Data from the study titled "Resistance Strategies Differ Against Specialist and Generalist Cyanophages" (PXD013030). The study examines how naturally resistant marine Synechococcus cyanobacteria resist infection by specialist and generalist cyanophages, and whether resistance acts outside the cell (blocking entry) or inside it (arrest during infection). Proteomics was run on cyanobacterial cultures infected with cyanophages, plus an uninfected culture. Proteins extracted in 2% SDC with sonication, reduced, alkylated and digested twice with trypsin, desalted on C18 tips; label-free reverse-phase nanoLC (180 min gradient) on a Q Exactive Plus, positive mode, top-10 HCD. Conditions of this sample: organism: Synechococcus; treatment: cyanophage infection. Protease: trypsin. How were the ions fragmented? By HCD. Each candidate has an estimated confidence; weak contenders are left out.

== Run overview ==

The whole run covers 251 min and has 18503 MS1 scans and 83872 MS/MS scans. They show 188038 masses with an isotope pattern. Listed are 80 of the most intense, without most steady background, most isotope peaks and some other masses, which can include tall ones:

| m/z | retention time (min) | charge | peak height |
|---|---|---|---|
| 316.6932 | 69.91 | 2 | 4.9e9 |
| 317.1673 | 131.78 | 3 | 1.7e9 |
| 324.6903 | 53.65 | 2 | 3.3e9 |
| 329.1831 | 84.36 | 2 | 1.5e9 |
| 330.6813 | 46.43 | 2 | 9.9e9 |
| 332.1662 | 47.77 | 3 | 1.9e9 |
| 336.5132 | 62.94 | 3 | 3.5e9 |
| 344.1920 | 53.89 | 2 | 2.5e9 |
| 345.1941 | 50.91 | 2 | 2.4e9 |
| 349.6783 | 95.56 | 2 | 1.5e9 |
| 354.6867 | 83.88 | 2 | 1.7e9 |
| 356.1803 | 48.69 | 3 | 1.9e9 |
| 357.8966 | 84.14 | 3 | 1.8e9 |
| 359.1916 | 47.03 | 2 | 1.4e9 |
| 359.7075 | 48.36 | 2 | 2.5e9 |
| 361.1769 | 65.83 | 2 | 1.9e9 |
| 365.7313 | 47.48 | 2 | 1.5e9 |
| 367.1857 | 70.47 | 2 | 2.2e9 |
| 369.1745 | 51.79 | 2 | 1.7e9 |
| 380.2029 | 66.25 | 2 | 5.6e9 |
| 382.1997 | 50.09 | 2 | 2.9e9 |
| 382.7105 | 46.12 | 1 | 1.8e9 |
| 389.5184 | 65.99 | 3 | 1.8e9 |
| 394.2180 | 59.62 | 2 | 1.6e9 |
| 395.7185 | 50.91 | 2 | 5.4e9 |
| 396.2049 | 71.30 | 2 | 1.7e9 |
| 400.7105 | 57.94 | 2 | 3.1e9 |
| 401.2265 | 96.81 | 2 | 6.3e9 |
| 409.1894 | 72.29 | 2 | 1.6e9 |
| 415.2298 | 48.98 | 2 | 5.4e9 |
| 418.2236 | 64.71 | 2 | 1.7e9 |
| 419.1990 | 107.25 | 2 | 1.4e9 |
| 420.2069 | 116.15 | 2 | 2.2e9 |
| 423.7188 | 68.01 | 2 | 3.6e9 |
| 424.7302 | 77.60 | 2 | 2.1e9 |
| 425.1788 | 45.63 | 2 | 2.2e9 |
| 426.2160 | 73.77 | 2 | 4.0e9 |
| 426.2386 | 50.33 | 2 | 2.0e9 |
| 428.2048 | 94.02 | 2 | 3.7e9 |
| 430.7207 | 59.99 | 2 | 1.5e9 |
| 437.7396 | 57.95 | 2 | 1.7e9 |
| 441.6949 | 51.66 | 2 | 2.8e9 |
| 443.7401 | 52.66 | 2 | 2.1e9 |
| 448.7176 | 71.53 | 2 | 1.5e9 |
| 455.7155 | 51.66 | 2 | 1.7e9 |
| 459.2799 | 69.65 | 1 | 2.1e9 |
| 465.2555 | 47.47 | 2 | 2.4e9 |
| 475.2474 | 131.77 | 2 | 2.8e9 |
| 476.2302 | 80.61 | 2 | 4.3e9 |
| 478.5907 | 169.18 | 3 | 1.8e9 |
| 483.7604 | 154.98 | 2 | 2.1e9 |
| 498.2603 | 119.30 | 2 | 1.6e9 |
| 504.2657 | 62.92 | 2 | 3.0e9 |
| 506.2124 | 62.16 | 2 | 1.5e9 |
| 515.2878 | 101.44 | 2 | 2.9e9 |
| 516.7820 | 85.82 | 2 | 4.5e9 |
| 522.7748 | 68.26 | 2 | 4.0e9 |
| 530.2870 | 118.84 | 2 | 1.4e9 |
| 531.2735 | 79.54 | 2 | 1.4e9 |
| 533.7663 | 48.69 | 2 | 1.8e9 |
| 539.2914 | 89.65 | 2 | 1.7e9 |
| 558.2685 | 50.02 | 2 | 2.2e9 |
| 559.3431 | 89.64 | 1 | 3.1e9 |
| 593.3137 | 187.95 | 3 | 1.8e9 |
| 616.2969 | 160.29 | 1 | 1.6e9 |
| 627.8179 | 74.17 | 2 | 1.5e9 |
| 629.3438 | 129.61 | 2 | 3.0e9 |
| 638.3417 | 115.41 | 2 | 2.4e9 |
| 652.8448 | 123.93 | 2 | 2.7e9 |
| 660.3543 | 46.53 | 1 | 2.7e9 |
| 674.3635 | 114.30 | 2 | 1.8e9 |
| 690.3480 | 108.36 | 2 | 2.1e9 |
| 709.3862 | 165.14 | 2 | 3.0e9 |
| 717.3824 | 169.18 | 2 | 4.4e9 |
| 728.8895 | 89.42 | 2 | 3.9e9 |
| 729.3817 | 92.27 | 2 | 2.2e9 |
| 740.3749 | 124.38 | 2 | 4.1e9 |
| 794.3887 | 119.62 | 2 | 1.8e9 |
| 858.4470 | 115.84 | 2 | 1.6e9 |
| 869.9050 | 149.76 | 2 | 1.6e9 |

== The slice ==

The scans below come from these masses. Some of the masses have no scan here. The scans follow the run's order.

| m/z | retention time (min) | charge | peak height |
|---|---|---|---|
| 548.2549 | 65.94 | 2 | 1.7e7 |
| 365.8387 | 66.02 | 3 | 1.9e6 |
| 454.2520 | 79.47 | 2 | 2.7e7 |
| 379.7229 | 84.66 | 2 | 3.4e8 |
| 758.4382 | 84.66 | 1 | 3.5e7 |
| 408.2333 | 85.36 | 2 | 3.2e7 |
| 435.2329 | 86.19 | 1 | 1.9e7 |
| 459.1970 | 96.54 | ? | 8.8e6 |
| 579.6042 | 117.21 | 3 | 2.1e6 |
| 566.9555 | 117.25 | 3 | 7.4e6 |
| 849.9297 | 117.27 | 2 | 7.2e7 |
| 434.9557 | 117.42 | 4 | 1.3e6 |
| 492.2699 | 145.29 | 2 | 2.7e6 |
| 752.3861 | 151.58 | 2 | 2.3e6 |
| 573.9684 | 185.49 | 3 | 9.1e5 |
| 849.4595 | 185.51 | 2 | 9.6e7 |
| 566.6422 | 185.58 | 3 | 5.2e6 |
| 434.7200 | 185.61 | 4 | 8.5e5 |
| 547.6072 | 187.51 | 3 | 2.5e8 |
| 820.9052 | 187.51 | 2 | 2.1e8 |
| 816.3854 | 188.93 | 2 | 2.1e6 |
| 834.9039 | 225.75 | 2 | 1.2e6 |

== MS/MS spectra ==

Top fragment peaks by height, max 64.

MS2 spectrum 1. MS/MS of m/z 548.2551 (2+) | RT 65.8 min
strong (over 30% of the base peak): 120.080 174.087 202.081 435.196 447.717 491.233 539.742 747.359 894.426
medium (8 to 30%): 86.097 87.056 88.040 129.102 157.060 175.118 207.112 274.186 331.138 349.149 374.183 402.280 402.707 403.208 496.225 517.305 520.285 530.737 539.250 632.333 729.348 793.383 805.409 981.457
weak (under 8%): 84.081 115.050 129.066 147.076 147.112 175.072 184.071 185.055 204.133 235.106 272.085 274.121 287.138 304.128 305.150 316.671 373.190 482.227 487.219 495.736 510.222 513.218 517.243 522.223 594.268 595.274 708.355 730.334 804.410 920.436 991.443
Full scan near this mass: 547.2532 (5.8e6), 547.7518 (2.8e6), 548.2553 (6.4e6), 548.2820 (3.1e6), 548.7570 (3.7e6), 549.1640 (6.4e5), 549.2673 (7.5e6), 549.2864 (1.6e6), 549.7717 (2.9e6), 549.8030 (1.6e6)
Matches:
- NSFDDDKVR	confident, 99%
Explained peaks: 84.081 = immonium K-NH3, 87.056 = a1, 88.040 = immonium D, 120.080 = immonium F, 174.087 = a2, 175.118 = y1, 184.071 = b2-H2O, 185.055 = b2-NH3, 202.081 = b2, 207.112 = int SF-CO, 235.106 = int SF, 274.186 = y2, 316.671 = y5 2+, 331.138 = b3-H2O, 349.149 = b3, 374.183 = y6 2+, 402.280 = y3, 447.717 = y7 2+, 482.227 = y8-H2O 2+, 491.233 = y8 2+, 517.305 = y4, 539.250 = precursor-H2O 2+, 539.742 = precursor-NH3 2+, 632.333 = y5, 729.348 = y6-H2O, 730.334 = y6-NH3, 747.359 = y6, 894.426 = y7, 981.457 = y8

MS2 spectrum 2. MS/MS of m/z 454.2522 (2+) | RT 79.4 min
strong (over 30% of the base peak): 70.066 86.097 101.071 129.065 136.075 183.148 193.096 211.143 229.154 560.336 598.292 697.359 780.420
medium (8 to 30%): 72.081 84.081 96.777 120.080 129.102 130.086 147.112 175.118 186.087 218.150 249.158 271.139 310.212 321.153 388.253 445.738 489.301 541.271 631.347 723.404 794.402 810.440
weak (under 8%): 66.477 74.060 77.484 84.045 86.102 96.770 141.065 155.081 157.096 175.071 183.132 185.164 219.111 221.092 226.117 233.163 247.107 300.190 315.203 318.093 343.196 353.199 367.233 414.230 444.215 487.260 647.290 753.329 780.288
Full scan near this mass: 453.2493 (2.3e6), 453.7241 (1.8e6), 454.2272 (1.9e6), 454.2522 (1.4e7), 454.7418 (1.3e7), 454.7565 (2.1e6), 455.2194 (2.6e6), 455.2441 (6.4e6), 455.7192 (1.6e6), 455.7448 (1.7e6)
Matches:
- PLVGPGPDR	confident, 99%
Explained peaks: 70.066 = immonium P, 72.081 = immonium V, 86.097 = immonium L/I, 129.102 = int VG-CO, 155.081 = int GP, 157.096 = int VG, 175.118 = y1, 183.148 = a2, 211.143 = b2, 271.139 = y5 2+, 310.212 = b3, 367.233 = b4, 444.215 = y4, 445.738 = precursor-NH3 2+, 541.271 = y5, 598.292 = y6, 697.359 = y7, 810.440 = y8

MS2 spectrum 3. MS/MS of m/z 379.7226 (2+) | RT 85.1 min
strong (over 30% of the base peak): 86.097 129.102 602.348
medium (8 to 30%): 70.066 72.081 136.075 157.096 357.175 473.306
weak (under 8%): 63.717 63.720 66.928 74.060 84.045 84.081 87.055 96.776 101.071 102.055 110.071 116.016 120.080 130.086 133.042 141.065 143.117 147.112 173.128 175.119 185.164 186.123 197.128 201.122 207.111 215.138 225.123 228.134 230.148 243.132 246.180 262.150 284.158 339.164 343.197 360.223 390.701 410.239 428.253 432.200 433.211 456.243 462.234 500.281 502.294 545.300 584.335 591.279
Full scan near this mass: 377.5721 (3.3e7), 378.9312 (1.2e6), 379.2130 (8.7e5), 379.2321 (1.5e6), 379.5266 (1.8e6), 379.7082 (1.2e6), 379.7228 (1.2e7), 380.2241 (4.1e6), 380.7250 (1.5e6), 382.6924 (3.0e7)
Matches:
- GVELNVK	confident, 99%
Explained peaks: 72.081 = immonium V, 84.045 = immonium E-H2O, 84.081 = immonium K-NH3, 86.097 = immonium L/I, 87.055 = immonium N, 102.055 = immonium E, 129.102 = a2, 130.086 = y1-NH3, 147.112 = y1, 157.096 = b2, 215.138 = int EL-CO, 225.123 = int EL-H2O, 228.134 = int LN, 243.132 = int EL, 246.180 = y2, 339.164 = int ELN-H2O, 343.197 = y3-NH3, 357.175 = int ELN, 360.223 = y3, 456.243 = int VELN, 473.306 = y4, 584.335 = y5-H2O, 602.348 = y5

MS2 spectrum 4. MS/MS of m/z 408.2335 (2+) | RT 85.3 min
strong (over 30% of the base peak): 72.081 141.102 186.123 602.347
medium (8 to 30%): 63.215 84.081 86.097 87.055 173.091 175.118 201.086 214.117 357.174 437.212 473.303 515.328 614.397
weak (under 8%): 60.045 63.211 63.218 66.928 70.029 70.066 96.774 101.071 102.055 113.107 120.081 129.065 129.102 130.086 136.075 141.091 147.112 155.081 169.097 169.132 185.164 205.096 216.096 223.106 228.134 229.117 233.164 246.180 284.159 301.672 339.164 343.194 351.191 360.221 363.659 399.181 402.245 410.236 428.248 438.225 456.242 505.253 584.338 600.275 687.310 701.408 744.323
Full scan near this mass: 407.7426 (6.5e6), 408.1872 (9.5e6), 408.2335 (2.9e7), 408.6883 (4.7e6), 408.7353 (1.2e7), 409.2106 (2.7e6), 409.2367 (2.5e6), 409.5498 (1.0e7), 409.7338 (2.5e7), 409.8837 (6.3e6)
Relative to scan 3, this peptide measures about 57.02 Da heavier. Recurring here: scan 3's y1, y2, y3, y4 and y5. Moved by the same mass: scan 3's b2 to 214.117.
Matches:
- (cam)-GVELNVK	leaning, 80%
Explained peaks: 72.081 = immonium V, 84.081 = immonium K-NH3, 86.097 = immonium L/I, 87.055 = a1, 102.055 = immonium E, 129.102 = y1-H2O, 130.086 = y1-NH3, 147.112 = y1, 186.123 = a2, 214.117 = b2, 228.134 = int LN, 229.117 = int VE, 246.180 = y2, 339.164 = int ELN-H2O, 343.194 = y3-NH3, 357.174 = int ELN, 360.221 = y3, 428.248 = a4, 456.242 = b4, 473.303 = y4, 584.338 = y5-H2O, 602.347 = y5, 701.408 = y6

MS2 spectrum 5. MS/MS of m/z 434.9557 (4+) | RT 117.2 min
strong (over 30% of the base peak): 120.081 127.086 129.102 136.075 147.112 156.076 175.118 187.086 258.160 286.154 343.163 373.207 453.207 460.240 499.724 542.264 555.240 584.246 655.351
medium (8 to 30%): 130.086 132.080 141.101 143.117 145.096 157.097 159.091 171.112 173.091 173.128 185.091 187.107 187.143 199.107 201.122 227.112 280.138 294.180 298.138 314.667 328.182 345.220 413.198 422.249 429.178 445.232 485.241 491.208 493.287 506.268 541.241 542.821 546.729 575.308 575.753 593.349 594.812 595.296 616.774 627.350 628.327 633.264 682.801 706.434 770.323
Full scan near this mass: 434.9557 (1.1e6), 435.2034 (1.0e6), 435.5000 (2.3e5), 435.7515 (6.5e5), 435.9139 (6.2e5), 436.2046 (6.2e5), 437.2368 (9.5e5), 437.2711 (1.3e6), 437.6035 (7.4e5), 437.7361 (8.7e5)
Matches:
- ATTVVDGLEGQPASPEK with a calcium ion in place of two protons (+37.947 Da); the site is not settled	tentative, 40%
Explained peaks: 129.102 = y1-H2O, 130.086 = y1-NH3, 145.096 = a2, 147.112 = y1, 173.091 = b2, 187.107 = y3 2+, 314.667 = y6 2+, 373.207 = b4, 460.240 = y4, 575.753 = y11 2+, 628.327 = y6, 633.264 = y12 2+, 682.801 = y13 2+

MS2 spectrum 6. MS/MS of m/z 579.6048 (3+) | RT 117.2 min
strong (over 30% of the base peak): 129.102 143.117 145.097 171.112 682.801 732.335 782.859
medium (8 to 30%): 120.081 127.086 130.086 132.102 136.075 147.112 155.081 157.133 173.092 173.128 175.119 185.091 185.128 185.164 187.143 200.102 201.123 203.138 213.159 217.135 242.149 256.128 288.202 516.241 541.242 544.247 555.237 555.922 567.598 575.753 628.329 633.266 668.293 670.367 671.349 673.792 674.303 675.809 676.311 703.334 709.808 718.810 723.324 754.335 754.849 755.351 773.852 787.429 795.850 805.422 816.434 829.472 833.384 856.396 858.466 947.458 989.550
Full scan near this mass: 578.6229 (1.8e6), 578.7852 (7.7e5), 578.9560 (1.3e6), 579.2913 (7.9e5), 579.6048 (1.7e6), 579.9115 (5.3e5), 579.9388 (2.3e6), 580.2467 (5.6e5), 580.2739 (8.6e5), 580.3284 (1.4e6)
Matches:
- ATTVVDGLEGQPASPEK plus a calcium ion in place of two protons (+37.947 Da), site not determined	fairly confident, 90%
Explained peaks: 129.102 = y1-H2O, 130.086 = y1-NH3, 145.097 = a2, 147.112 = y1, 155.081 = b2-H2O, 173.092 = b2, 256.128 = b3-H2O, 555.922 = y16 3+, 575.753 = y11 2+, 628.329 = y6, 633.266 = y12 2+, 673.792 = y13-H2O 2+, 682.801 = y13 2+, 723.324 = y14-H2O 2+, 732.335 = y14 2+, 773.852 = y15-H2O 2+, 782.859 = y15 2+, 833.384 = y16 2+

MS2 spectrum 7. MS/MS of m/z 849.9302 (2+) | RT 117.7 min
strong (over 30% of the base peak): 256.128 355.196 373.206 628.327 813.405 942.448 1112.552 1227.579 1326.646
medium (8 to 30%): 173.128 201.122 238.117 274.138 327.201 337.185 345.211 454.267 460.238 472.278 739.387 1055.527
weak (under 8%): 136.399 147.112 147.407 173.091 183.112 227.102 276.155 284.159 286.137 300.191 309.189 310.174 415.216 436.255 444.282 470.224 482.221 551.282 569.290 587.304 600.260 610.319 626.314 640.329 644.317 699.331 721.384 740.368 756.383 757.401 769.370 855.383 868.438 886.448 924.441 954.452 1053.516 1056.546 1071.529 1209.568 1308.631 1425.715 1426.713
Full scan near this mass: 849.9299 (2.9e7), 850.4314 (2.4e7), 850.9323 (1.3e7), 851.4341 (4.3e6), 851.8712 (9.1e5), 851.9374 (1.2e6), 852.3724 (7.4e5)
Relative to scan 6, this peptide measures about 37.95 Da lighter. The peaks in common include scan 6's b2, y1 and y6.
Matches:
- ATTVVDGLEGQPASPEK	confident, 99%
Explained peaks: 147.112 = y1, 173.091 = b2, 173.128 = int TV-CO, 183.112 = int TV-H2O, 201.122 = int TV, 227.102 = int PE, 256.128 = b3-H2O, 274.138 = b3, 276.155 = y2, 286.137 = int DGL, 300.191 = int TVV, 345.211 = a4, 355.196 = b4-H2O, 373.206 = b4, 415.216 = int TVVD, 444.282 = a5, 454.267 = b5-H2O, 460.238 = y4, 472.278 = b5, 482.221 = int PASPE, 569.290 = b6-H2O, 587.304 = b6, 610.319 = y6-H2O, 626.314 = b7-H2O, 628.327 = y6, 644.317 = b7, 756.383 = y7, 757.401 = b8, 813.405 = y8, 868.438 = b9-H2O, 886.448 = b9, 924.441 = y9-H2O, 942.448 = y9, 1053.516 = b11-H2O, 1055.527 = y10, 1071.529 = b11, 1112.552 = y11, 1209.568 = y12-H2O, 1227.579 = y12, 1308.631 = b14-H2O, 1326.646 = b14, 1425.715 = y14, 1426.713 = y14 isotope

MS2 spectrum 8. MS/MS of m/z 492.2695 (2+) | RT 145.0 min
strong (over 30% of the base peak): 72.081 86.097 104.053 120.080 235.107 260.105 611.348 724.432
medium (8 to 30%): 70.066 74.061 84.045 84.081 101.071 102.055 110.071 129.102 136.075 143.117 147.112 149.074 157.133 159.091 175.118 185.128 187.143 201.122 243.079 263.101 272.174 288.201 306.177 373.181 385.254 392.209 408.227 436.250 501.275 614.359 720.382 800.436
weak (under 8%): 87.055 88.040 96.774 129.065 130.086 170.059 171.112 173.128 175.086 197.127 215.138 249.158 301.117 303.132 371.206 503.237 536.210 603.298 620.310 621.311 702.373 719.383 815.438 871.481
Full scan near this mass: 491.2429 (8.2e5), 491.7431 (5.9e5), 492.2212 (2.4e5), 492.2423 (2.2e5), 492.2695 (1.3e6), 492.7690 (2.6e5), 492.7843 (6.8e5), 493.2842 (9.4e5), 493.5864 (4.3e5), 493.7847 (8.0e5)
Matches:
- MQLPEPLR	confident, 99%
Explained peaks: 70.066 = immonium P, 84.045 = immonium E-H2O, 86.097 = immonium L/I, 101.071 = immonium Q, 102.055 = immonium E, 104.053 = immonium M, 175.118 = y1, 243.079 = b2-NH3, 260.105 = b2, 288.201 = y2, 306.177 = y5 2+, 385.254 = y3, 611.348 = y5, 724.432 = y6

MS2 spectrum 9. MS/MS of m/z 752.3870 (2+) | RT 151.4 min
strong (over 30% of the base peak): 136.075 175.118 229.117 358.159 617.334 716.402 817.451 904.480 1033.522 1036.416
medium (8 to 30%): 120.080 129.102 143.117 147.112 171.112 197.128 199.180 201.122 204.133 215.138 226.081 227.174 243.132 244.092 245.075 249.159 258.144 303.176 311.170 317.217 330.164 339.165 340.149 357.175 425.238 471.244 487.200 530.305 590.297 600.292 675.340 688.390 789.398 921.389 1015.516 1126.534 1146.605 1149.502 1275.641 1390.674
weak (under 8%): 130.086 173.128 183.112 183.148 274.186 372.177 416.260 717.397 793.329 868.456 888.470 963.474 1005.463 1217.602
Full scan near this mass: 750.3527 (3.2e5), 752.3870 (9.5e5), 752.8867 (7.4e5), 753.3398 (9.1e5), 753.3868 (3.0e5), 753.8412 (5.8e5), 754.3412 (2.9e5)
Matches:
- IDELESTVSNLQR	confident, 99%
Explained peaks: 175.118 = y1, 201.122 = a2, 215.138 = int EL-CO, 229.117 = b2, 243.132 = int EL, 245.075 = int DE, 303.176 = y2, 330.164 = a3, 340.149 = b3-H2O, 358.159 = b3, 372.177 = int ELE, 416.260 = y3, 471.244 = b4, 487.200 = int DELE, 530.305 = y4, 617.334 = y5, 716.402 = y6, 817.451 = y7, 904.480 = y8, 1015.516 = y9-H2O, 1033.522 = y9, 1146.605 = y10, 1275.641 = y11, 1390.674 = y12

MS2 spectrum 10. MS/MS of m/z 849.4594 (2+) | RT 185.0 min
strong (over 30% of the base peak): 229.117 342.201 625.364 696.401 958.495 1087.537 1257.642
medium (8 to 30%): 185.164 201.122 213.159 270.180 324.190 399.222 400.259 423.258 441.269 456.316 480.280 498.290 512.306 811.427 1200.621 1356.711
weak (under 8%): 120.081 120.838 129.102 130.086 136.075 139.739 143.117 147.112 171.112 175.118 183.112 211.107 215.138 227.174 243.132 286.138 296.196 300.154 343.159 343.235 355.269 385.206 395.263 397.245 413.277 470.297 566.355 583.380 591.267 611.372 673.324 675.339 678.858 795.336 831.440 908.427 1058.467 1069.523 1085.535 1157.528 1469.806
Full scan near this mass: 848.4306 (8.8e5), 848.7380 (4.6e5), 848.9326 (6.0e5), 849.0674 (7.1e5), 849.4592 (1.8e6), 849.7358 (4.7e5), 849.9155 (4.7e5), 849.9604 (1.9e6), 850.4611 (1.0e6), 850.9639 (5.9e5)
Matches:
- EVLVGIEFDAPQGPVK	confident, 99%
Explained peaks: 120.081 = immonium F, 129.102 = y1-H2O, 130.086 = y1-NH3, 143.117 = int GI-CO, 147.112 = y1, 171.112 = int GI, 185.164 = int VL-CO, 201.122 = a2, 211.107 = b2-H2O, 213.159 = int VL, 215.138 = int IE-CO, 229.117 = b2, 243.132 = int IE, 270.180 = int LVG, 300.154 = int GIE, 324.190 = b3-H2O, 342.201 = b3, 343.235 = y3, 399.222 = int VGIE, 413.277 = a4, 423.258 = b4-H2O, 441.269 = b4, 470.297 = a5, 480.280 = b5-H2O, 498.290 = b5, 583.380 = a6, 611.372 = b6, 625.364 = y6, 678.858 = y13 2+, 696.401 = y7, 811.427 = y8, 958.495 = y9, 1069.523 = y10-H2O, 1087.537 = y10, 1200.621 = y11, 1257.642 = y12, 1356.711 = y13, 1469.806 = y14

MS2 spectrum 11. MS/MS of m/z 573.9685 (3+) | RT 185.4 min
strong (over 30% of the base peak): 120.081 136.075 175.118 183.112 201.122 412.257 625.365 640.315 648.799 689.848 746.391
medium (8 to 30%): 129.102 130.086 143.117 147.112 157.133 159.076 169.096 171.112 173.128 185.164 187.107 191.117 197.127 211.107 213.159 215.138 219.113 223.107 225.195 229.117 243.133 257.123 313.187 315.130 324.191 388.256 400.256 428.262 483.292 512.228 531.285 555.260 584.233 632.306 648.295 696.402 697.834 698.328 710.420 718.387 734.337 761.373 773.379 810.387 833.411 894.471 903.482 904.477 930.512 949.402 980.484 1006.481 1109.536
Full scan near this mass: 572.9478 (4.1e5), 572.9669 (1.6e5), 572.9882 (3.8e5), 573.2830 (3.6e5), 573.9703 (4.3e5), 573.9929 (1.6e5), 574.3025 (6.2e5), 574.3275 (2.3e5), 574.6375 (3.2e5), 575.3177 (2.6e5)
Relative to scan 10, this peptide measures about 21.98 Da heavier. Shared peaks include that scan's b2, y1, y6 and y7. Moved by the same mass, divided by the ion's charge: that scan's y8 to 833.411, y9 to 980.484, y10 to 1109.536, y13 2+ to 689.848.
Matches:
- EVLVGIEFDAPQGPVK + a sodium ion in place of a proton (+21.982 Da) (site open)	fairly confident, 90%
Explained peaks: 120.081 = immonium F, 129.102 = y1-H2O, 130.086 = y1-NH3, 143.117 = int GI-CO, 147.112 = y1, 169.096 = int AP, 171.112 = int GI, 185.164 = int VL-CO, 197.127 = int PV, 201.122 = a2, 211.107 = b2-H2O, 213.159 = int VL, 215.138 = int IE-CO, 229.117 = b2, 243.133 = int IE, 313.187 = y6 2+, 324.191 = b3-H2O, 400.256 = y4, 555.260 = y10 2+, 625.365 = y6, 640.315 = y12 2+, 689.848 = y13 2+, 696.402 = y7, 746.391 = y14 2+, 833.411 = y8, 980.484 = y9, 1006.481 = b9-H2O, 1109.536 = y10

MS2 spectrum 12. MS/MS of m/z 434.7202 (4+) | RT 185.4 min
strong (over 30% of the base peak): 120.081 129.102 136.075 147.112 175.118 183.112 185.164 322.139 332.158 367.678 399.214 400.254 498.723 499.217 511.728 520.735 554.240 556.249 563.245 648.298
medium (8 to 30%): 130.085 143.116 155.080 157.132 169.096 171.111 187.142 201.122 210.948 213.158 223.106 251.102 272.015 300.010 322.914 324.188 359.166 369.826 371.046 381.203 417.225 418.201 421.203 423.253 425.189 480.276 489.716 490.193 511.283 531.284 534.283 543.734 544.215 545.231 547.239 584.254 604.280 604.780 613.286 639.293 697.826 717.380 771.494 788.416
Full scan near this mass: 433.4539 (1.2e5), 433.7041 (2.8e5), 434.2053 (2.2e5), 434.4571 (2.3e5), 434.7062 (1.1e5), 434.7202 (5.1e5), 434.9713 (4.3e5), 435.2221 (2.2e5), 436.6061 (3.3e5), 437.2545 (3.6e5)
Matches: not identified

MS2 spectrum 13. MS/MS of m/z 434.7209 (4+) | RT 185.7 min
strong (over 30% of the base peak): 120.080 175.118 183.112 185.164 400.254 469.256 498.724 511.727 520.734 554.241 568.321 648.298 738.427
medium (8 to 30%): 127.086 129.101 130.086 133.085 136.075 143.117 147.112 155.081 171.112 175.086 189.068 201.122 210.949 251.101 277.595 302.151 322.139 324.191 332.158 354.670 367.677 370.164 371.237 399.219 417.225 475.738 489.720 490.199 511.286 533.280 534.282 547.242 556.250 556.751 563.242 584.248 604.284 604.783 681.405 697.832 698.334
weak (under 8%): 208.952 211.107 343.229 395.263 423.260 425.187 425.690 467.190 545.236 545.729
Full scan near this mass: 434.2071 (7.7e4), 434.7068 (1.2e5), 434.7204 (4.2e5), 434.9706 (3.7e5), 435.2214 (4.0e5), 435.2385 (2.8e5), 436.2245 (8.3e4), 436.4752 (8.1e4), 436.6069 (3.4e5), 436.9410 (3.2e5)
Matches: unidentified

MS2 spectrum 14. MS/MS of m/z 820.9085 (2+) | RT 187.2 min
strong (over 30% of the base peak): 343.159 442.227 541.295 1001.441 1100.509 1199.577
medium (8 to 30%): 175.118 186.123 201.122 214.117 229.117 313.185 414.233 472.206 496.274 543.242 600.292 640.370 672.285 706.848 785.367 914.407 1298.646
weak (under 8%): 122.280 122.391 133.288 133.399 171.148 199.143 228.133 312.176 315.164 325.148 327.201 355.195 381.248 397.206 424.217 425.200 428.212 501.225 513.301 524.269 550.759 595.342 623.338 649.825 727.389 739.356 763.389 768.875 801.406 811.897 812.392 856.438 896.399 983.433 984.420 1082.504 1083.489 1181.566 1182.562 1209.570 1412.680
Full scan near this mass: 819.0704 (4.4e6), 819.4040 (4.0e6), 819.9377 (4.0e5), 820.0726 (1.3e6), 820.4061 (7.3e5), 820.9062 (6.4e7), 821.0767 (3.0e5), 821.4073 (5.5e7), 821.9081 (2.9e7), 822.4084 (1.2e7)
Matches:
- DLNVVVSELEAC(cam)HR	confident, 99%
Explained peaks: 171.148 = int VV-CO, 175.118 = y1, 186.123 = int NV-CO, 199.143 = int VV, 201.122 = a2, 214.117 = int NV, 228.133 = int LN, 229.117 = b2, 312.176 = y2, 313.185 = int NVV, 315.164 = a3, 325.148 = b3-H2O, 327.201 = int LNV, 343.159 = b3, 414.233 = a4, 424.217 = b4-H2O, 425.200 = b4-NH3, 442.227 = b4, 472.206 = y3, 501.225 = y8 2+, 513.301 = a5, 524.269 = b5-NH3, 541.295 = b5, 543.242 = y4, 550.759 = y9 2+, 600.292 = y10 2+, 623.338 = b6-NH3, 649.825 = y11 2+, 672.285 = y5, 706.848 = y12 2+, 727.389 = b7, 763.389 = y13 2+, 785.367 = y6, 811.897 = precursor-H2O 2+, 812.392 = precursor-NH3 2+, 856.438 = b8, 896.399 = y7-H2O, 914.407 = y7, 983.433 = y8-H2O, 984.420 = y8-NH3, 1001.441 = y8, 1082.504 = y9-H2O, 1083.489 = y9-NH3, 1100.509 = y9, 1181.566 = y10-H2O, 1182.562 = y10-H2O isotope, 1199.577 = y10, 1298.646 = y11, 1412.680 = y12

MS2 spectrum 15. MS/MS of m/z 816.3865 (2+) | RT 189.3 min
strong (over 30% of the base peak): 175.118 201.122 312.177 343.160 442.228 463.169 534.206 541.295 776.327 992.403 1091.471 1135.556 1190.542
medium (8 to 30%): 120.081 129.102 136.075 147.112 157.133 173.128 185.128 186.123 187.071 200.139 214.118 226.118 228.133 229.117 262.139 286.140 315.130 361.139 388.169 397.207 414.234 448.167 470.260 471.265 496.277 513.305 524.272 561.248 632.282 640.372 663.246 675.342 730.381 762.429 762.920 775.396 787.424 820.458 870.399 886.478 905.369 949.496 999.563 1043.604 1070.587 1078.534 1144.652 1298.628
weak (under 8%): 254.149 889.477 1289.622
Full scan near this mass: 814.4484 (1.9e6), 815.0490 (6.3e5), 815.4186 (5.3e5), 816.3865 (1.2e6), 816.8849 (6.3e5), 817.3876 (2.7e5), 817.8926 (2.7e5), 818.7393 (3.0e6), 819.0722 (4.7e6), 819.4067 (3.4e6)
Against scan 14, the neutral mass is about 9.04 Da lighter. The peaks in common include that scan's b2, b3, b4, b5, y1 and y2. Shifted by that mass: that scan's y3 to 463.169, y4 to 534.206, y5 to 663.246, y6 to 776.327, y7 to 905.369.
Matches:
- DLNVVVSELEAC(triox)HR	fairly confident, 90%
Explained peaks: 175.118 = y1, 186.123 = int NV-CO, 200.139 = int LN-CO, 201.122 = a2, 214.118 = int NV, 228.133 = int LN, 229.117 = b2, 312.177 = y2, 343.160 = b3, 414.234 = a4, 442.228 = b4, 463.169 = y3, 524.272 = b5-NH3, 534.206 = y4, 541.295 = b5, 663.246 = y5, 776.327 = y6, 905.369 = y7, 992.403 = y8, 1091.471 = y9, 1190.542 = y10, 1289.622 = y11

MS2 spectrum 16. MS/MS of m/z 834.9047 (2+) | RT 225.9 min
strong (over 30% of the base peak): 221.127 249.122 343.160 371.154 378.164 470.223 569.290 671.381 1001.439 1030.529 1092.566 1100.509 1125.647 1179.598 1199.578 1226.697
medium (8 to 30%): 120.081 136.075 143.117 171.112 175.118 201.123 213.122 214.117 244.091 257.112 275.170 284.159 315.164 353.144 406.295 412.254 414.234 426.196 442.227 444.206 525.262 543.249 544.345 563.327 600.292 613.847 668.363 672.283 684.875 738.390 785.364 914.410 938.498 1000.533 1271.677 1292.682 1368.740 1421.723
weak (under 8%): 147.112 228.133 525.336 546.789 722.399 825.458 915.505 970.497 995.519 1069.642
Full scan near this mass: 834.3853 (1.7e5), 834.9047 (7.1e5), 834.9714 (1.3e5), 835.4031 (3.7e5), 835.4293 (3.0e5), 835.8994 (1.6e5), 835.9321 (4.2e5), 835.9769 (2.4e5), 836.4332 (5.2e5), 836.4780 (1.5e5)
Compared with scan 14, the neutral mass is about 27.99 Da heavier. Recurring here: that scan's y1, y5, y6, y7, y8, y9, y10 and y10 2+. Moved by the same mass: scan 14's b2 to 257.112, b3 to 371.154, b4 to 470.223, b5 to 569.290.
Matches:
- (fo)-DLNVVVSELEAC(cam)HR	leaning, 75%
Explained peaks: 175.118 = y1, 257.112 = b2, 343.160 = a3, 353.144 = b3-H2O, 371.154 = b3, 412.254 = int NVVV, 442.227 = a4, 470.223 = b4, 569.290 = b5, 600.292 = y10 2+, 668.363 = b6, 672.283 = y5, 785.364 = y6, 914.410 = y7, 1001.439 = y8, 1100.509 = y9, 1199.578 = y10

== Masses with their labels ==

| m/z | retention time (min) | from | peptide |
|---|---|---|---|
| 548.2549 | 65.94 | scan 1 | NSFDDDKVR |
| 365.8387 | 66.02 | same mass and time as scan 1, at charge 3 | NSFDDDKVR |
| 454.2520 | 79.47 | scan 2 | PLVGPGPDR |
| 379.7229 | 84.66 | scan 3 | GVELNVK |
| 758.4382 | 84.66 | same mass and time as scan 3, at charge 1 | GVELNVK |
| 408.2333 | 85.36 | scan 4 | (cam)-GVELNVK (uncertain) |
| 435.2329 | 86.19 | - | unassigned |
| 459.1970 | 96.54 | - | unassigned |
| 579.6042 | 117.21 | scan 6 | ATTVVDGLEGQPASPEK + a calcium ion in place of two protons (+37.947 Da) (site open) |
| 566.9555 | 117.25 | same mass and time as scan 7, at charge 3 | ATTVVDGLEGQPASPEK |
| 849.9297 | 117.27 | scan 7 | ATTVVDGLEGQPASPEK |
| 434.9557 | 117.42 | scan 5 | ATTVVDGLEGQPASPEK and a calcium ion in place of two protons (+37.947 Da), position not fixed by the fragments (only a guess) |
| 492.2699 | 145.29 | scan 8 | MQLPEPLR |
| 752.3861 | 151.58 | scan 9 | IDELESTVSNLQR |
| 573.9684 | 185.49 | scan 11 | EVLVGIEFDAPQGPVK with a sodium ion in place of a proton (+21.982 Da); the site is not settled |
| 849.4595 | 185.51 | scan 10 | EVLVGIEFDAPQGPVK |
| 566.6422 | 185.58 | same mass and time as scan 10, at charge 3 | EVLVGIEFDAPQGPVK |
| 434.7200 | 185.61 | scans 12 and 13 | unassigned |
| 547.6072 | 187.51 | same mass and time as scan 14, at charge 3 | DLNVVVSELEAC(cam)HR |
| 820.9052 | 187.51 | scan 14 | DLNVVVSELEAC(cam)HR |
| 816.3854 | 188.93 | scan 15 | DLNVVVSELEAC(triox)HR |
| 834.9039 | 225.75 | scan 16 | (fo)-DLNVVVSELEAC(cam)HR (uncertain) |